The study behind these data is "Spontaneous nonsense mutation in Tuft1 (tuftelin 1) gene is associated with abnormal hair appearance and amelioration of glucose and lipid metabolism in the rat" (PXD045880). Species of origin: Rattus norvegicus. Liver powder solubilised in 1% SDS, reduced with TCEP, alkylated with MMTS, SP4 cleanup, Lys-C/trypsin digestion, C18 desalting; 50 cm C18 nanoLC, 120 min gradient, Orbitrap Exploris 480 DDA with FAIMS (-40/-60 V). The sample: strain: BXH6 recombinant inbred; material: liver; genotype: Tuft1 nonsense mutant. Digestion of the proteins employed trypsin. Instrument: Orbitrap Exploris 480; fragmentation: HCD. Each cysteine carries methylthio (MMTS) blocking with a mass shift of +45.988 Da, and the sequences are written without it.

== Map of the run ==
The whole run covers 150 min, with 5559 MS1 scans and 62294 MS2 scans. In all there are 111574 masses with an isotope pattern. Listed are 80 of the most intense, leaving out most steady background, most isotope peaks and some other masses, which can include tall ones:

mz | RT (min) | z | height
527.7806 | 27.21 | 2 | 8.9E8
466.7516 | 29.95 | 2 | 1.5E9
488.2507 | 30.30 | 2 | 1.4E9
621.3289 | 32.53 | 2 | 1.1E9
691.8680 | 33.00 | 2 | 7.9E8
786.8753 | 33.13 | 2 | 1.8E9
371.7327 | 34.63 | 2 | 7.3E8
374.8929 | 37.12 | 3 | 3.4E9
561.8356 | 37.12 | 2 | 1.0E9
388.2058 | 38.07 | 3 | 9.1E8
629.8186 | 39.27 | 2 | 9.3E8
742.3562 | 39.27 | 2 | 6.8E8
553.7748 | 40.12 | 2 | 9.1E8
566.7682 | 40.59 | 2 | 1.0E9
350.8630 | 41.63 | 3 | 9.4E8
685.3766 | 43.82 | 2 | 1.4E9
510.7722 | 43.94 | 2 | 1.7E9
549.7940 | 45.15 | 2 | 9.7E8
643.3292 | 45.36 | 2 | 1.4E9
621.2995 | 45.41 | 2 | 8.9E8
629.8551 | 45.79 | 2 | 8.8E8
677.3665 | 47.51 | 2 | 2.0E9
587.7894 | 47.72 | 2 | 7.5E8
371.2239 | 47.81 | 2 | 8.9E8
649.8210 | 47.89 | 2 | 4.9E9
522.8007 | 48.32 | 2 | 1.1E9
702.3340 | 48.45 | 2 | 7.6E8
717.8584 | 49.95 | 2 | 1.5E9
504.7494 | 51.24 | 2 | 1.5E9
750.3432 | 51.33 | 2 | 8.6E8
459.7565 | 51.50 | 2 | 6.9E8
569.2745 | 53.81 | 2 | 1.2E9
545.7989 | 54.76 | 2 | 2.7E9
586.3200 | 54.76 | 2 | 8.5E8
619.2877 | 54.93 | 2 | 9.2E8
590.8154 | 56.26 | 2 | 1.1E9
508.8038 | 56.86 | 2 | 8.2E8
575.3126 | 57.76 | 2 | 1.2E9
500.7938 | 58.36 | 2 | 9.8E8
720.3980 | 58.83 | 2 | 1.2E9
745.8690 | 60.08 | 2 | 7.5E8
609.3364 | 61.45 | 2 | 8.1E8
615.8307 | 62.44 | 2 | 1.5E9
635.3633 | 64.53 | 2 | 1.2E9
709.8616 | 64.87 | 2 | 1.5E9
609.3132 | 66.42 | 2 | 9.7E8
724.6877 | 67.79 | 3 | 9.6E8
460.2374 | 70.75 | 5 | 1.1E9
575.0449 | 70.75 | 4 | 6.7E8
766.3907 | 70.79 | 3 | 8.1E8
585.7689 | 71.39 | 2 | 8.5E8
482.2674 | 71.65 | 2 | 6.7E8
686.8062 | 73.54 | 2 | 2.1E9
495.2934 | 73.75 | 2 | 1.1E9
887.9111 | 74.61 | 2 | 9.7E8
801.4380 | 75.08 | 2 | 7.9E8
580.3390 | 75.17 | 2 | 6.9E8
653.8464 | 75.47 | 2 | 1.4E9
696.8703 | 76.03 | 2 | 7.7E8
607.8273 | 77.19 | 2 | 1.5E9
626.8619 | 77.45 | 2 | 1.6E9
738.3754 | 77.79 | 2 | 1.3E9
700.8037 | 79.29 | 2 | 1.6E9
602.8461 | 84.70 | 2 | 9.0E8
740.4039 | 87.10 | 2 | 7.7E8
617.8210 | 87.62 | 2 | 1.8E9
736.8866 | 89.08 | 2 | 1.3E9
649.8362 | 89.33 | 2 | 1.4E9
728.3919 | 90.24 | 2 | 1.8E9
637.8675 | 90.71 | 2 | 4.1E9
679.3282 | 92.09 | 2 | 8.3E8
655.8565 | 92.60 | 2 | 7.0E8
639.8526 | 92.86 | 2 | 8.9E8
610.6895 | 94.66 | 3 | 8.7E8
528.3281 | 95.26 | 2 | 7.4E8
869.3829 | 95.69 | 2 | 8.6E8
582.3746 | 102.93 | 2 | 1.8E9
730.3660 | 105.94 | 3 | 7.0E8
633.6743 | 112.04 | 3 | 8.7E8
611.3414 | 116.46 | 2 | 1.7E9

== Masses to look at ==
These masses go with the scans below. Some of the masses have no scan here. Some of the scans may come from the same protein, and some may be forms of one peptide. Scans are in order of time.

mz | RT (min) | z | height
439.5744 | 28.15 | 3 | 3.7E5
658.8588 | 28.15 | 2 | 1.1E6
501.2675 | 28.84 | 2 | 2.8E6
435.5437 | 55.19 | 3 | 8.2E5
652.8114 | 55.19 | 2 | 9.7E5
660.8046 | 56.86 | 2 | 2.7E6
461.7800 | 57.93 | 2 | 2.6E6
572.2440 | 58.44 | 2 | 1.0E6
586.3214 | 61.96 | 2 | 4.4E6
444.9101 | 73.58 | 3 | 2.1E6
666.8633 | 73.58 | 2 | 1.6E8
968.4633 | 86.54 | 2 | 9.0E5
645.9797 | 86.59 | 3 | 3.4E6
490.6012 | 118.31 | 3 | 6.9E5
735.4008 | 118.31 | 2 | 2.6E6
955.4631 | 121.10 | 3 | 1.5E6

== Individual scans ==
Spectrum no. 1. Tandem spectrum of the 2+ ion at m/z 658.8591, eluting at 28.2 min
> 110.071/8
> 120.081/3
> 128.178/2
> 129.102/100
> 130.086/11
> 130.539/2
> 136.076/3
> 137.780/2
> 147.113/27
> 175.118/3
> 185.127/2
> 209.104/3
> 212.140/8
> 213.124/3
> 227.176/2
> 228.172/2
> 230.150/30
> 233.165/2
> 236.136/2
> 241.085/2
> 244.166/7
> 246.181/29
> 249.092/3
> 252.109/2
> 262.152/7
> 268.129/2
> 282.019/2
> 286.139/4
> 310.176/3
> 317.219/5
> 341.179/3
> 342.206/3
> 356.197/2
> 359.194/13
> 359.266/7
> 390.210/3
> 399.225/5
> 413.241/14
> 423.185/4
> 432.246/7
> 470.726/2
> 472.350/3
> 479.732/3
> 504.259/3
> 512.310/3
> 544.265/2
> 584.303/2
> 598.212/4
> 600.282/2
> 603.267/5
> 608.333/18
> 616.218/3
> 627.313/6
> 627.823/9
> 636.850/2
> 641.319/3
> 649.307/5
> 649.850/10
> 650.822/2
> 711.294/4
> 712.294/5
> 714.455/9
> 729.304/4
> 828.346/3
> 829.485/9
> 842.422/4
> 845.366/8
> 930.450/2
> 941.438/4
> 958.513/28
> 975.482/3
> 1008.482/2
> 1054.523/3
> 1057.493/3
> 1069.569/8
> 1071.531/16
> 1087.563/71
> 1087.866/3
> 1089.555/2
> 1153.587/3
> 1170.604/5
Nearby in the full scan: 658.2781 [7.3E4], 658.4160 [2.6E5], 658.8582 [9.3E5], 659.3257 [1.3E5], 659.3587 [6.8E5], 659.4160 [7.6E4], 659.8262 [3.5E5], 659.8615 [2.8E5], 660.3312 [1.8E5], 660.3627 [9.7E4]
Best match: TKEEDNQLIVK (99%)
Source protein: CD82 antigen (Cd82, O70352)
Fragment assignments: y1-H2O at 129.102; y9 at 1087.563; b2 at 230.150; y2 at 246.181; y8 at 958.513; y1 at 147.113; y10++ at 608.333; b9 at 1071.531; b3 at 359.194; y1-NH3 at 130.086; p-H2O++ at 649.850; y7 at 829.485; y6 at 714.455; b2-H2O at 212.140; b7 at 845.366; y3 at 359.266; b10 at 1170.604; b5 at 603.267; b7++ at 423.185; b2-NH3 at 213.124; y4 at 472.350; b7-NH3 at 828.346; b3-H2O at 341.179; b10-NH3 at 1153.587; b8++ at 479.732; internal-LI at 227.176; b8-H2O++ at 470.726; y2-H2O at 228.172

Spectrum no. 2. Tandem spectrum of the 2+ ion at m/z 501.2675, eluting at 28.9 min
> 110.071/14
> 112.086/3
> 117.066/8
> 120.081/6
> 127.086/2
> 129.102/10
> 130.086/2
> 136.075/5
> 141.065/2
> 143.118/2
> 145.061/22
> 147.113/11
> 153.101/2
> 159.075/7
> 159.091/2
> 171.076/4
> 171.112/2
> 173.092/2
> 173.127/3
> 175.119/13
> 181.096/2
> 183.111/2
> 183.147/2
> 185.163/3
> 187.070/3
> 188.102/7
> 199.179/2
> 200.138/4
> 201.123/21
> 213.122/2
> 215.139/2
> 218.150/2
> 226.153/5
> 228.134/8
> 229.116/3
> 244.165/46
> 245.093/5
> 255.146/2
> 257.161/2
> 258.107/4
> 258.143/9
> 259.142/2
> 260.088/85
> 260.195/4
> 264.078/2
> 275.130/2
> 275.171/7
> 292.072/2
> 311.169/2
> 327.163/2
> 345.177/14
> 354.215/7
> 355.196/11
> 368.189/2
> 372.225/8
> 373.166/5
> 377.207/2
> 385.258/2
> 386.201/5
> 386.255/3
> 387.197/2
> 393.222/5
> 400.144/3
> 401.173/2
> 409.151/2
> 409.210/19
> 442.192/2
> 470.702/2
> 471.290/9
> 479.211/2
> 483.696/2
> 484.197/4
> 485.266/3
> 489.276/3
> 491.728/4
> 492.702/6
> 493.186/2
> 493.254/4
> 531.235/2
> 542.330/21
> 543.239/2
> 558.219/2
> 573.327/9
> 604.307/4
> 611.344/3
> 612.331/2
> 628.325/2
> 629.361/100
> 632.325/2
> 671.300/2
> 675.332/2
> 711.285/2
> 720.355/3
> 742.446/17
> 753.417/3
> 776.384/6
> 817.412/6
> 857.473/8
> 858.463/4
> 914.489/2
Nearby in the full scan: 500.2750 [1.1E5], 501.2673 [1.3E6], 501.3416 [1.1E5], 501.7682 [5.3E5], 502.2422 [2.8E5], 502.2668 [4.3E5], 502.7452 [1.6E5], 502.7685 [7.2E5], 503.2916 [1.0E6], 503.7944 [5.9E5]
Best match: SGDISAVQPK (99%)
Source protein: O-phosphoseryl-tRNA(Sec) selenium transferase (Sepsecs, A6IJH3)
Fragment assignments: y6 at 629.361; b3 at 260.088; y2 at 244.165; b2 at 145.061; internal-IS at 201.123; y5 at 542.330; y7 at 742.446; y3-NH3 at 355.196; y1 at 147.113; y1-H2O at 129.102; internal-SAV at 258.143; y4 at 471.290; y8 at 857.473; internal-VQ at 228.134; a2 at 117.066; y3 at 372.225; internal-SA at 159.075; y3-H2O at 354.215; y2-H2O at 226.153; internal-SAVQ at 386.201; internal-VQ-CO at 200.138; internal-IS-CO at 173.127; internal-DI at 229.116; y9 at 914.489; internal-SA-H2O at 141.065; y1-NH3 at 130.086; y6-NH3 at 612.331; b5-H2O at 442.192; internal-IS-H2O at 183.111; internal-AV-CO at 143.118; internal-AV at 171.112

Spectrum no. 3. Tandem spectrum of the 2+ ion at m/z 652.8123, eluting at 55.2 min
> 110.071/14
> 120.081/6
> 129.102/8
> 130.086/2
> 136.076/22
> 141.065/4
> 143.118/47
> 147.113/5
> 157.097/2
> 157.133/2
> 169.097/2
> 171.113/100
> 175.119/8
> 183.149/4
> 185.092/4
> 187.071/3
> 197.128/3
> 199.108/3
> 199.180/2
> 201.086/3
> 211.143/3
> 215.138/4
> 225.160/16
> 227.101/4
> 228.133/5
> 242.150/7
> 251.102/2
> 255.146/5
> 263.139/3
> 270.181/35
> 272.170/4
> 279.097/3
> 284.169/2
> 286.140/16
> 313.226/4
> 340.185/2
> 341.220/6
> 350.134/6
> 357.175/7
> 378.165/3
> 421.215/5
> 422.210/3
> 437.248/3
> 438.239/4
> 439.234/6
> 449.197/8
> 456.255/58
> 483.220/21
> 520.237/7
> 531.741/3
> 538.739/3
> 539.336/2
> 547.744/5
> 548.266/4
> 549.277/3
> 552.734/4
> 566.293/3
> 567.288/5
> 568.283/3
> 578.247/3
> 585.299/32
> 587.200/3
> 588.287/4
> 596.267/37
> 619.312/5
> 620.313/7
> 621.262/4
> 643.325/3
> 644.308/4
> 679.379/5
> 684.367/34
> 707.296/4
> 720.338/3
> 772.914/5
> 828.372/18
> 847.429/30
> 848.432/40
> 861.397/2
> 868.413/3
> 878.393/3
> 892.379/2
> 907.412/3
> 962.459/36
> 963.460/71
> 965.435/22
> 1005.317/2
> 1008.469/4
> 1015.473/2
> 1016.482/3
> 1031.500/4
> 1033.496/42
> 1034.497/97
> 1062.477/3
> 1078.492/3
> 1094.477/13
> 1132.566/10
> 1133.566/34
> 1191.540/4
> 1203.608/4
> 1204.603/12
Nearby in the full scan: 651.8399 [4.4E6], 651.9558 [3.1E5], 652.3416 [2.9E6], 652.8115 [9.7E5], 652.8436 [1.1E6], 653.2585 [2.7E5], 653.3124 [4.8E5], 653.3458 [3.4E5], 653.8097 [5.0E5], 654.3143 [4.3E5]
Best match: LPEHCIEYVR (99%)
Source protein: NEDD8-activating enzyme E1 catalytic subunit (Uba3, Q99MI7)
Fragment assignments: y9++ at 596.267; Y immonium at 136.076; y7 at 965.435; y7++ at 483.220; y6 at 828.372; H immonium at 110.071; y8 at 1094.477; y1 at 175.119; y5 at 679.379; y8++ at 547.744; y9 at 1191.540; a2 at 183.149; y8-H2O++ at 538.739; b2 at 211.143; y4 at 566.293; y3 at 437.248; b3 at 340.185
Probably mixed in: VAVADYVEPSPR, 2+, precursor 651.84. Ions: b2 at 171.113; b3 at 270.181; y2 at 272.170; b4 at 341.220; y4 at 456.255; y5 at 585.299; b6 at 619.312; y6 at 684.367; y7 at 847.429; y8 at 962.459; b10 at 1031.500; y9 at 1033.496; y10 at 1132.566

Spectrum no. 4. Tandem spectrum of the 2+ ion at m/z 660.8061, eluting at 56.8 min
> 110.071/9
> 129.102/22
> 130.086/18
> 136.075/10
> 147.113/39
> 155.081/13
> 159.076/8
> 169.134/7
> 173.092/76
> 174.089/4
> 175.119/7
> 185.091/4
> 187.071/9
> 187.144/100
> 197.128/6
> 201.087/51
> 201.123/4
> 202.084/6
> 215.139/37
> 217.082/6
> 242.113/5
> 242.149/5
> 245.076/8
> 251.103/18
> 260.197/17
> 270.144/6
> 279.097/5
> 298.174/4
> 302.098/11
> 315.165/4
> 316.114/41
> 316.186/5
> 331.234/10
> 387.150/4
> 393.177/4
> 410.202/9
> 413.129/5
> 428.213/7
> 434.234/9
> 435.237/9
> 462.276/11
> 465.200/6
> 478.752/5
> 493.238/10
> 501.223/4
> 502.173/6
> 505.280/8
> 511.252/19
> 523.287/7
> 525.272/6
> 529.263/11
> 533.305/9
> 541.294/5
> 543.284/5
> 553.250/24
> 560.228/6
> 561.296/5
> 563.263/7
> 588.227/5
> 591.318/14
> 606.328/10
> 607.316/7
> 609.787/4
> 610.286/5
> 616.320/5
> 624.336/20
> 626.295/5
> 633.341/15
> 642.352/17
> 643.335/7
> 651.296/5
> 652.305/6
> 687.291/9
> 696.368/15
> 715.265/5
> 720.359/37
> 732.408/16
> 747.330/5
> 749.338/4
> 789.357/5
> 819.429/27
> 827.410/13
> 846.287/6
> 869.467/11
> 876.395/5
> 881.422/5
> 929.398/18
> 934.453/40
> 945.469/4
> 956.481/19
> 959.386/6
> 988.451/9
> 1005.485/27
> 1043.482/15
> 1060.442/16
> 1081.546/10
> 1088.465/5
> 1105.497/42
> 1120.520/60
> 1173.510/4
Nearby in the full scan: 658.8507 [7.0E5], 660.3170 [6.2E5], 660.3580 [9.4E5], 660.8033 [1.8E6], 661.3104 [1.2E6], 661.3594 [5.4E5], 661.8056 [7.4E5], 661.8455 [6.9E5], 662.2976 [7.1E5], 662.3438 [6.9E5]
Best match: AEDADVEEMALK (99%)
Source protein: O-phosphoseryl-tRNA(Sec) selenium transferase (Sepsecs, A6IJH3)
Fragment assignments: a2 at 173.092; y10 at 1120.520; b2 at 201.087; b3 at 316.114; y8 at 934.453; y1 at 147.113; y6 at 720.359; y9 at 1005.485; y7 at 819.429; y1-H2O at 129.102; y1-NH3 at 130.086; y2 at 260.197; y5 at 591.318; y4 at 462.276; internal-DAD at 302.098; y3 at 331.234; b5 at 502.173; b4 at 387.150

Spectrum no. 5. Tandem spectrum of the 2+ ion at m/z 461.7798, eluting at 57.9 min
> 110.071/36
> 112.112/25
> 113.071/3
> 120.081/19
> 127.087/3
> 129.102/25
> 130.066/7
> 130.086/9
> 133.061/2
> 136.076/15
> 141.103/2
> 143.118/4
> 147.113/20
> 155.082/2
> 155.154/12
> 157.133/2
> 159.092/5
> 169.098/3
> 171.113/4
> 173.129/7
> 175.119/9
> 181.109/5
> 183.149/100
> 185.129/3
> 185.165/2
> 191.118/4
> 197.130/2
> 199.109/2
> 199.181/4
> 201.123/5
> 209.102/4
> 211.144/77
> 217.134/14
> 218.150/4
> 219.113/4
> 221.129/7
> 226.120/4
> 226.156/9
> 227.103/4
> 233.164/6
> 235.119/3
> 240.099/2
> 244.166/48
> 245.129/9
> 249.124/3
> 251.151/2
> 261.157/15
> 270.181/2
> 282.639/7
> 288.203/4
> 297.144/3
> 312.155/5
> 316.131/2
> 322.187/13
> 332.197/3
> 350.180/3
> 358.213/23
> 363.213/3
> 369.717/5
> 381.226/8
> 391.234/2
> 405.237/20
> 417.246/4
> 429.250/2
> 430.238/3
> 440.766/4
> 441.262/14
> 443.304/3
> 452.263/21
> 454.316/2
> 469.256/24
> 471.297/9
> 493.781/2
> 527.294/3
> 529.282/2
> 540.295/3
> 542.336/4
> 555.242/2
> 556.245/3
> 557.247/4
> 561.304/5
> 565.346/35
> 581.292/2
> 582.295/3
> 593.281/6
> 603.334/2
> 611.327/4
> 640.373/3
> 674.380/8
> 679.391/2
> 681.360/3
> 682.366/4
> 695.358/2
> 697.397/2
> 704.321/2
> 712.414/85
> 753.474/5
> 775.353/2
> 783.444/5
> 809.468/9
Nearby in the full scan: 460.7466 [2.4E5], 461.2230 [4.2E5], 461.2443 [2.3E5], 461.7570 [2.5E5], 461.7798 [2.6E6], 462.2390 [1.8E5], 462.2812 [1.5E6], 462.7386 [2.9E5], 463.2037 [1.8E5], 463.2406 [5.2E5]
Best match: LAFIPHPK (99%)
Source protein: 60S ribosomal protein L29 (AABR07048253.1, A0ABK0LEK1)
Fragment assignments: y2 at 244.166; H immonium at 110.071; y1-H2O at 129.102; y1 at 147.113; y7++ at 405.237; F immonium at 120.081; y1-NH3 at 130.086; y7 at 809.468; y2-H2O at 226.156; y3 at 381.226; y6++ at 369.717; b5 at 542.336; b3 at 332.197; y3-H2O at 363.213; b2 at 185.129; b6 at 679.391; a2 at 157.133

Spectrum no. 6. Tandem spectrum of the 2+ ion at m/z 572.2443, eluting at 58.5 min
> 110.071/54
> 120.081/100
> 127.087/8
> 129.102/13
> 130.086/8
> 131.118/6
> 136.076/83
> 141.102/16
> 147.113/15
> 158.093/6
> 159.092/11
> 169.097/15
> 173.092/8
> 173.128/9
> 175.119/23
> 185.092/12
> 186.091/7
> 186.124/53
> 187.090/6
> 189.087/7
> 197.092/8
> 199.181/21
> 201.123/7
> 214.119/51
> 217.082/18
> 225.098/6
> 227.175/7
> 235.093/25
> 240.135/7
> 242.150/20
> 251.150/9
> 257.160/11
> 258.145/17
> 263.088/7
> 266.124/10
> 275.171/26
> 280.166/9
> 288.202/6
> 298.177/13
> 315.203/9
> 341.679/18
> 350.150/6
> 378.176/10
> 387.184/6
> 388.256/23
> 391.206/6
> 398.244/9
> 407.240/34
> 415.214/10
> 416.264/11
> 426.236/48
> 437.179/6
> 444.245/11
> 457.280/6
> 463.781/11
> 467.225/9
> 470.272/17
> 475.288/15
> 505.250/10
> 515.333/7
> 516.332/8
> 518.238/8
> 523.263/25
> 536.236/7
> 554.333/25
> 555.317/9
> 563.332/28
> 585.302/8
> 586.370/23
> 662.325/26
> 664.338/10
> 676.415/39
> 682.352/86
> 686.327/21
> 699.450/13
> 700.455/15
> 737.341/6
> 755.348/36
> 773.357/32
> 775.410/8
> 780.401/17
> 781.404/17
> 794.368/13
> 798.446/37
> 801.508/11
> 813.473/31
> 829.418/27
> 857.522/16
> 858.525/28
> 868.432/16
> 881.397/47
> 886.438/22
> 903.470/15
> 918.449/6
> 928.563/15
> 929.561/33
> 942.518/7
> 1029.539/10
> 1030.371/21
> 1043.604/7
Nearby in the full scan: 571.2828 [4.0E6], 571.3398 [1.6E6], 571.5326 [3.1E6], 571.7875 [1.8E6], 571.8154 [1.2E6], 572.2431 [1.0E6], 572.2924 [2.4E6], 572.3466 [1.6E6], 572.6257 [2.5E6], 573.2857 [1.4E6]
Best match: ICSGGSAVVCR (90%)
Source protein: Prosaposin (Psap, P10960)
Fragment assignments: y9 at 881.397; a2 at 235.093; y1 at 175.119; y8 at 794.368; b2 at 263.088; y7 at 737.341; y1-NH3 at 158.093
Probably mixed in: HQGSLYSLFPDHSVK, 3+, precursor 572.29. Ions: y1 at 147.113; b2 at 266.124; y4 at 470.272; b5 at 523.263; y5 at 585.302; y6 at 682.352; b6 at 686.327; b7 at 773.357; y7 at 829.418; b8 at 886.438; y9 at 1029.539

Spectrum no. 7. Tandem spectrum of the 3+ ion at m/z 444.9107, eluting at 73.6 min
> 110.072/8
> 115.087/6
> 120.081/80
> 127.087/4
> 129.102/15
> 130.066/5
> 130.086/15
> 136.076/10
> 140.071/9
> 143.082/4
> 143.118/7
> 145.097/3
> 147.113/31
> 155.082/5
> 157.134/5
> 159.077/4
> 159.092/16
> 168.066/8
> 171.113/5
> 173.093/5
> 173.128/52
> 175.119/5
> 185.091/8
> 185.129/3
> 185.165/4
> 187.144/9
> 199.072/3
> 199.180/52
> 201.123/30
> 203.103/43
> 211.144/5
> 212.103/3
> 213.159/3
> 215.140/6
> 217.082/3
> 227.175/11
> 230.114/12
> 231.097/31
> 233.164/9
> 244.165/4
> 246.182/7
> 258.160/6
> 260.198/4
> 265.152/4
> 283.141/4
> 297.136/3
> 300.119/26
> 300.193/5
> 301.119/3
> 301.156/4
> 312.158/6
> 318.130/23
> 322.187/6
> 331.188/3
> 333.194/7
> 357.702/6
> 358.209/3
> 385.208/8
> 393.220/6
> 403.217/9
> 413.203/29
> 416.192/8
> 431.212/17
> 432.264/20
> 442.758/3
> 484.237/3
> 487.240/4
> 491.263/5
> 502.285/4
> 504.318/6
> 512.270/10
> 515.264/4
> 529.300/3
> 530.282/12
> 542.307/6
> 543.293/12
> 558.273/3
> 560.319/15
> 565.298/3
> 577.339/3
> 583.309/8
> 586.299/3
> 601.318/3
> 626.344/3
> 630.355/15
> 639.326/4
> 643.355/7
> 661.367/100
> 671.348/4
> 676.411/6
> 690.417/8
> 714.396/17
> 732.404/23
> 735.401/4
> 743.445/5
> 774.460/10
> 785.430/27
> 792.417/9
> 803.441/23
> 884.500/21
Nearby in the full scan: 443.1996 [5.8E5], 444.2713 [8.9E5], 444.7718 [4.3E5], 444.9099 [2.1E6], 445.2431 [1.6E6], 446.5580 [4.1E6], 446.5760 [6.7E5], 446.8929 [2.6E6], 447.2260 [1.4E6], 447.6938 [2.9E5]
Best match: TESIVAATQWVK (99%)
Source protein: Retinol dehydrogenase 7 (Rdh7, P55006) (or a close relative)
Fragment assignments: y5 at 661.367; internal-SI-CO at 173.128; a2 at 203.103; y1 at 147.113; b2 at 231.097; internal-SI at 201.123; b4-H2O at 413.203; y7-H2O at 785.430; b3-H2O at 300.119; b3 at 318.130; y7 at 803.441; y6 at 732.404; y8-H2O at 884.500; y3 at 432.264; b4 at 431.212; y6-H2O at 714.396; W immonium at 159.092; y1-NH3 at 130.086; y1-H2O at 129.102; y4 at 560.319; b5 at 530.282; y4-NH3 at 543.293; internal-TQ at 230.114; b5-H2O at 512.270; a4 at 403.217; internal-TQW at 416.192; b6-H2O at 583.309; y2 at 246.182; internal-VA-CO at 143.118; y5-H2O at 643.355; y7-H2O++ at 393.220; y4-H2O at 542.307; internal-AA-CO at 115.087; y6-H2O++ at 357.702; internal-SIV at 300.193; internal-VA at 171.113; internal-AT-H2O at 155.082; internal-AT at 173.093; internal-IV-CO at 185.165; internal-TQWV at 515.264; internal-AA at 143.082; a5 at 502.285; y8-H2O++ at 442.758; internal-TQ-H2O at 212.103; y5++ at 331.188; internal-AT-CO at 145.097; internal-ES at 217.082; internal-IV at 213.159; b6 at 601.318; internal-ES-H2O at 199.072

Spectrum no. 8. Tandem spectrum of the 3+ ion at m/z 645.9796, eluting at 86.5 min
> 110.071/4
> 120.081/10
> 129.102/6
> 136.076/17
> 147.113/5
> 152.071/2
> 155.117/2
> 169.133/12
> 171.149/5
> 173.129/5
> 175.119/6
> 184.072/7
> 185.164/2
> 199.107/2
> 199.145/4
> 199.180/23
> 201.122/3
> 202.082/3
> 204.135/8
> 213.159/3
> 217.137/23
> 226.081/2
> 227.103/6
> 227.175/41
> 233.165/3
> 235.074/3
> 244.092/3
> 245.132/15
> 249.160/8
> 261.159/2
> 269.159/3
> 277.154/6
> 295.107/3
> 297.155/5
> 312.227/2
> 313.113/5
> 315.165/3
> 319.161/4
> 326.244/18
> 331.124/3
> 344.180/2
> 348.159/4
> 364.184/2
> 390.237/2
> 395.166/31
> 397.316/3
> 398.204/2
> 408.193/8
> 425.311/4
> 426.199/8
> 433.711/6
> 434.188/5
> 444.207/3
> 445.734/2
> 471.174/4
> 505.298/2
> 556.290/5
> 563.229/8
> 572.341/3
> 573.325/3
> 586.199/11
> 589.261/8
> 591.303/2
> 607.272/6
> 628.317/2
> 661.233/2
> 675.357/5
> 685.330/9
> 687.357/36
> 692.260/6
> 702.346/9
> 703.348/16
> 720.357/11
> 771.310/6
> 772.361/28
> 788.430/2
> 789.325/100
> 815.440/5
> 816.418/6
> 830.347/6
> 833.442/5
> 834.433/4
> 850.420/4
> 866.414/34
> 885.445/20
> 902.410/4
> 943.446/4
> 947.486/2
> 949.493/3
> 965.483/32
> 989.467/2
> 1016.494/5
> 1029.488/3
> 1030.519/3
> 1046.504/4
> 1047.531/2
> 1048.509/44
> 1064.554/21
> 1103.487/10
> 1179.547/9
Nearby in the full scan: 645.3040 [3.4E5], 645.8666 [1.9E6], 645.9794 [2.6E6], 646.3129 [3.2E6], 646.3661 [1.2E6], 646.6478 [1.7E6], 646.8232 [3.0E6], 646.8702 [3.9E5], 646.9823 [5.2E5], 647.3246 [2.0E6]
Best match: ENSIYLIGGSIPEEDDGK (99%)
Source protein: Omega-amidase NIT2 (Nit2, Q497B0)
Fragment assignments: y7 at 789.325; y7++ at 395.166; Y immonium at 136.076; internal-PEEDD at 586.199; b6 at 720.357; y11 at 1103.487; b6-H2O at 702.346; b5-H2O at 589.261; y5 at 563.229; b4-H2O at 426.199; y2 at 204.135; internal-GGS-H2O at 184.072; b7-NH3 at 816.418; b5 at 607.272; y1-H2O at 129.102; y7-H2O at 771.310; y1 at 147.113; y4 at 434.188; b3-H2O at 313.113; b7 at 833.442; internal-NSI-H2O at 297.155; y3 at 319.161; internal-PEED at 471.174; y8 at 902.410; internal-NSI at 315.165; b2 at 244.092; b4 at 444.207; b3 at 331.124; internal-GGS at 202.082; b9 at 947.486; internal-IYL at 390.237; internal-SIY at 364.184; b2-H2O at 226.081
Probably mixed in: IMYLSEAYFR, 2+, precursor 646.82. Ions: y1 at 175.119; b2 at 245.132; b3 at 408.193; y4 at 556.290; y5 at 685.330; y6 at 772.361; y7 at 885.445; y8 at 1048.509; y9 at 1179.547

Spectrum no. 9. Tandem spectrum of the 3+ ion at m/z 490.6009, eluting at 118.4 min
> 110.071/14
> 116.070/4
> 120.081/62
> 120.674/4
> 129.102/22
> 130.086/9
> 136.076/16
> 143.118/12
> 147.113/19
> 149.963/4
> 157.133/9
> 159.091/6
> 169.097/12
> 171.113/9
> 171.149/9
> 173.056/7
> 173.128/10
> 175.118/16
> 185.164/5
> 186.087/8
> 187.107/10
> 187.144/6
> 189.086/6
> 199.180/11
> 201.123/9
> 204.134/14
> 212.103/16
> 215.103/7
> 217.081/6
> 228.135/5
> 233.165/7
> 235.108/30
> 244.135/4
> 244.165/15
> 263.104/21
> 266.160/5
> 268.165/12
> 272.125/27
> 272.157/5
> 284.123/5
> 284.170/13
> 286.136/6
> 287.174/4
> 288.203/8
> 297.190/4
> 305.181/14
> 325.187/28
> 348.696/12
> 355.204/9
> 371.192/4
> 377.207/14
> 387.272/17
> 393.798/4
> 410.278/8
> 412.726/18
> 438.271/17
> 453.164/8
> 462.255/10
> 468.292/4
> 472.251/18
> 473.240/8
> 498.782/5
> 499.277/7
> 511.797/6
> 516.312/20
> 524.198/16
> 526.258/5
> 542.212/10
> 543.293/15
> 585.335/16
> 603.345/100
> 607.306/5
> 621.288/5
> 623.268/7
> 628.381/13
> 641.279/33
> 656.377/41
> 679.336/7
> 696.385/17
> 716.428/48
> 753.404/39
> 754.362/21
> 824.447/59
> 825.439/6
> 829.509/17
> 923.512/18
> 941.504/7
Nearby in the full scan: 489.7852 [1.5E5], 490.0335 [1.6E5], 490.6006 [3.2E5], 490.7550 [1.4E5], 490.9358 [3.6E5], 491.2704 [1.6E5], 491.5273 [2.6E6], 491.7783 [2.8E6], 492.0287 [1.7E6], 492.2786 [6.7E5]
Best match: EEDPAVLISEVLR (99%)
Source protein: Mitochondrial fission regulator 1-like (Mtfr1l, Q5XII9)
Fragment assignments: y5 at 603.345; y6 at 716.428; b6 at 641.279; b7 at 754.362; y4 at 516.312; y3 at 387.272; y7 at 829.509; y1 at 175.118; b5-H2O at 524.198; y5-H2O at 585.335; internal-PAV at 268.165; b5 at 542.212; b4-H2O at 453.164; y2 at 288.203; b6-H2O at 623.268; internal-DPA at 284.123

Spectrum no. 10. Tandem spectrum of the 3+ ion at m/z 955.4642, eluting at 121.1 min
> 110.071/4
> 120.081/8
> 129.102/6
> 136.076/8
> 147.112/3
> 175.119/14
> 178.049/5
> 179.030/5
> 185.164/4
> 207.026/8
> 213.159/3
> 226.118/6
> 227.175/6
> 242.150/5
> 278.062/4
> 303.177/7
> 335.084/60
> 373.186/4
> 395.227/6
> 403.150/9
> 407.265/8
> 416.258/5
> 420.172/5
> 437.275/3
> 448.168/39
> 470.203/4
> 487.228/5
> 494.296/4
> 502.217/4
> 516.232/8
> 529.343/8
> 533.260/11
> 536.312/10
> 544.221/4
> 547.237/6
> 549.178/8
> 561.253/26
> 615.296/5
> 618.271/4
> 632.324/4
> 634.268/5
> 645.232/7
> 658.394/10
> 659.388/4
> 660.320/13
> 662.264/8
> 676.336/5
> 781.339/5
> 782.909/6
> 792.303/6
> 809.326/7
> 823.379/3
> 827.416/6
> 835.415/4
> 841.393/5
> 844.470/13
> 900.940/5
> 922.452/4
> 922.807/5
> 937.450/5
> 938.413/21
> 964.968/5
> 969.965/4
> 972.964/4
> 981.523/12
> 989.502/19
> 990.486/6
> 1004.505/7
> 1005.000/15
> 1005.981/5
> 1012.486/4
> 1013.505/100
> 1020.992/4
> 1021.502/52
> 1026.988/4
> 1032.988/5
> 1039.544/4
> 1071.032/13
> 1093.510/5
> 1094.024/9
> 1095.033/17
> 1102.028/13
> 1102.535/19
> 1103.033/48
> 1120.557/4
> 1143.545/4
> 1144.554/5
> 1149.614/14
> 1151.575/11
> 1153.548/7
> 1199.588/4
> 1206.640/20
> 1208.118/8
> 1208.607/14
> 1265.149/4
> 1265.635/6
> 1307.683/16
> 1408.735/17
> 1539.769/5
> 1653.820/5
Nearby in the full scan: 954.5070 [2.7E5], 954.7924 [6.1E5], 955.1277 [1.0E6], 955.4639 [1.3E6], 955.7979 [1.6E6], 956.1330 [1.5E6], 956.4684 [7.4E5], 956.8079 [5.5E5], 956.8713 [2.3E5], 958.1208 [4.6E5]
Best match: GCQLLVYP[+15.9949]GAFNMTTGPAHWELLQR (85%); alternatively GCQLLVYPGAFNM[+15.9949]TTGPAHWELLQR (10%)
Source protein: Omega-amidase NIT2 (Nit2, Q497B0)
Fragment assignments under the best match: b3 at 335.084; y18++ at 1021.502; y19++ at 1103.033; b4 at 448.168; b5 at 561.253; y10 at 1206.640; y12 at 1408.735; y11 at 1307.683; y1 at 175.119; y9 at 1149.614; y6 at 844.470; b6 at 660.320; y7 at 981.523; a5 at 533.260; y5 at 658.394; y19-H2O++ at 1094.024; y4 at 529.343; F immonium at 120.081; b2 at 207.026; Y immonium at 136.076; y2 at 303.177; internal-LL at 227.175; y14++ at 827.416; internal-GPA at 226.118; y22++ at 1265.635; y17++ at 964.968; y3 at 416.258; a2 at 179.030; y14 at 1653.820; y15++ at 900.940; internal-QL at 242.150; y13 at 1539.769; a4 at 420.172; internal-P[+15.9949]GAFNM at 634.268; H immonium at 110.071; internal-CQ at 278.062; y20-H2O++ at 1143.545; b5-NH3 at 544.221; internal-LV-CO at 185.164; a6 at 632.324; y18-H2O++ at 1012.486; internal-LV at 213.159; b7 at 823.379

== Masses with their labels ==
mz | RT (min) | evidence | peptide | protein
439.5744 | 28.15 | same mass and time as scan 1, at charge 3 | TKEEDNQLIVK | Cd82
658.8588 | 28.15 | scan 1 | TKEEDNQLIVK | Cd82
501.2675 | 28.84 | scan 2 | SGDISAVQPK | Sepsecs
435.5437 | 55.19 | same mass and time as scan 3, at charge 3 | LPEHCIEYVR | Uba3
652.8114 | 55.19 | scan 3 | LPEHCIEYVR | Uba3
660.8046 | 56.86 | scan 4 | AEDADVEEMALK | Sepsecs
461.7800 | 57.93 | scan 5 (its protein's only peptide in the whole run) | LAFIPHPK | 60S ribosomal protein L29 (A0ABK0LEK1) (rests on one peptide)
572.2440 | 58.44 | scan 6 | ICSGGSAVVCR | Psap
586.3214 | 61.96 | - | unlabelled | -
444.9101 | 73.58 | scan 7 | TESIVAATQWVK | Rdh7 (or a close relative)
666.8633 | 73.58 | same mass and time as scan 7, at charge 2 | TESIVAATQWVK | Rdh7 (or a close relative)
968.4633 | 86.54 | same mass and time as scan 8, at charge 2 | ENSIYLIGGSIPEEDDGK | Nit2
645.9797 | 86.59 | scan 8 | ENSIYLIGGSIPEEDDGK | Nit2
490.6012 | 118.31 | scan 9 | EEDPAVLISEVLR | Mtfr1l
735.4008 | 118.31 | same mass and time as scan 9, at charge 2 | EEDPAVLISEVLR | Mtfr1l
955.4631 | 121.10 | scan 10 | GCQLLVYP[+15.9949]GAFNMTTGPAHWELLQR (site uncertain) | Nit2

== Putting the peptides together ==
- Scans 2 and 4: 2 peptides of O-phosphoseryl-tRNA(Sec) selenium transferase (Sepsecs, A6IJH3). These scans cover residues 98-107 and 479-490 of its 504 residues.
- Scans 8 and 10: 2 peptides of Omega-amidase NIT2 (Nit2, Q497B0). These scans cover residues 75-92 and 169-193 of its 276 residues.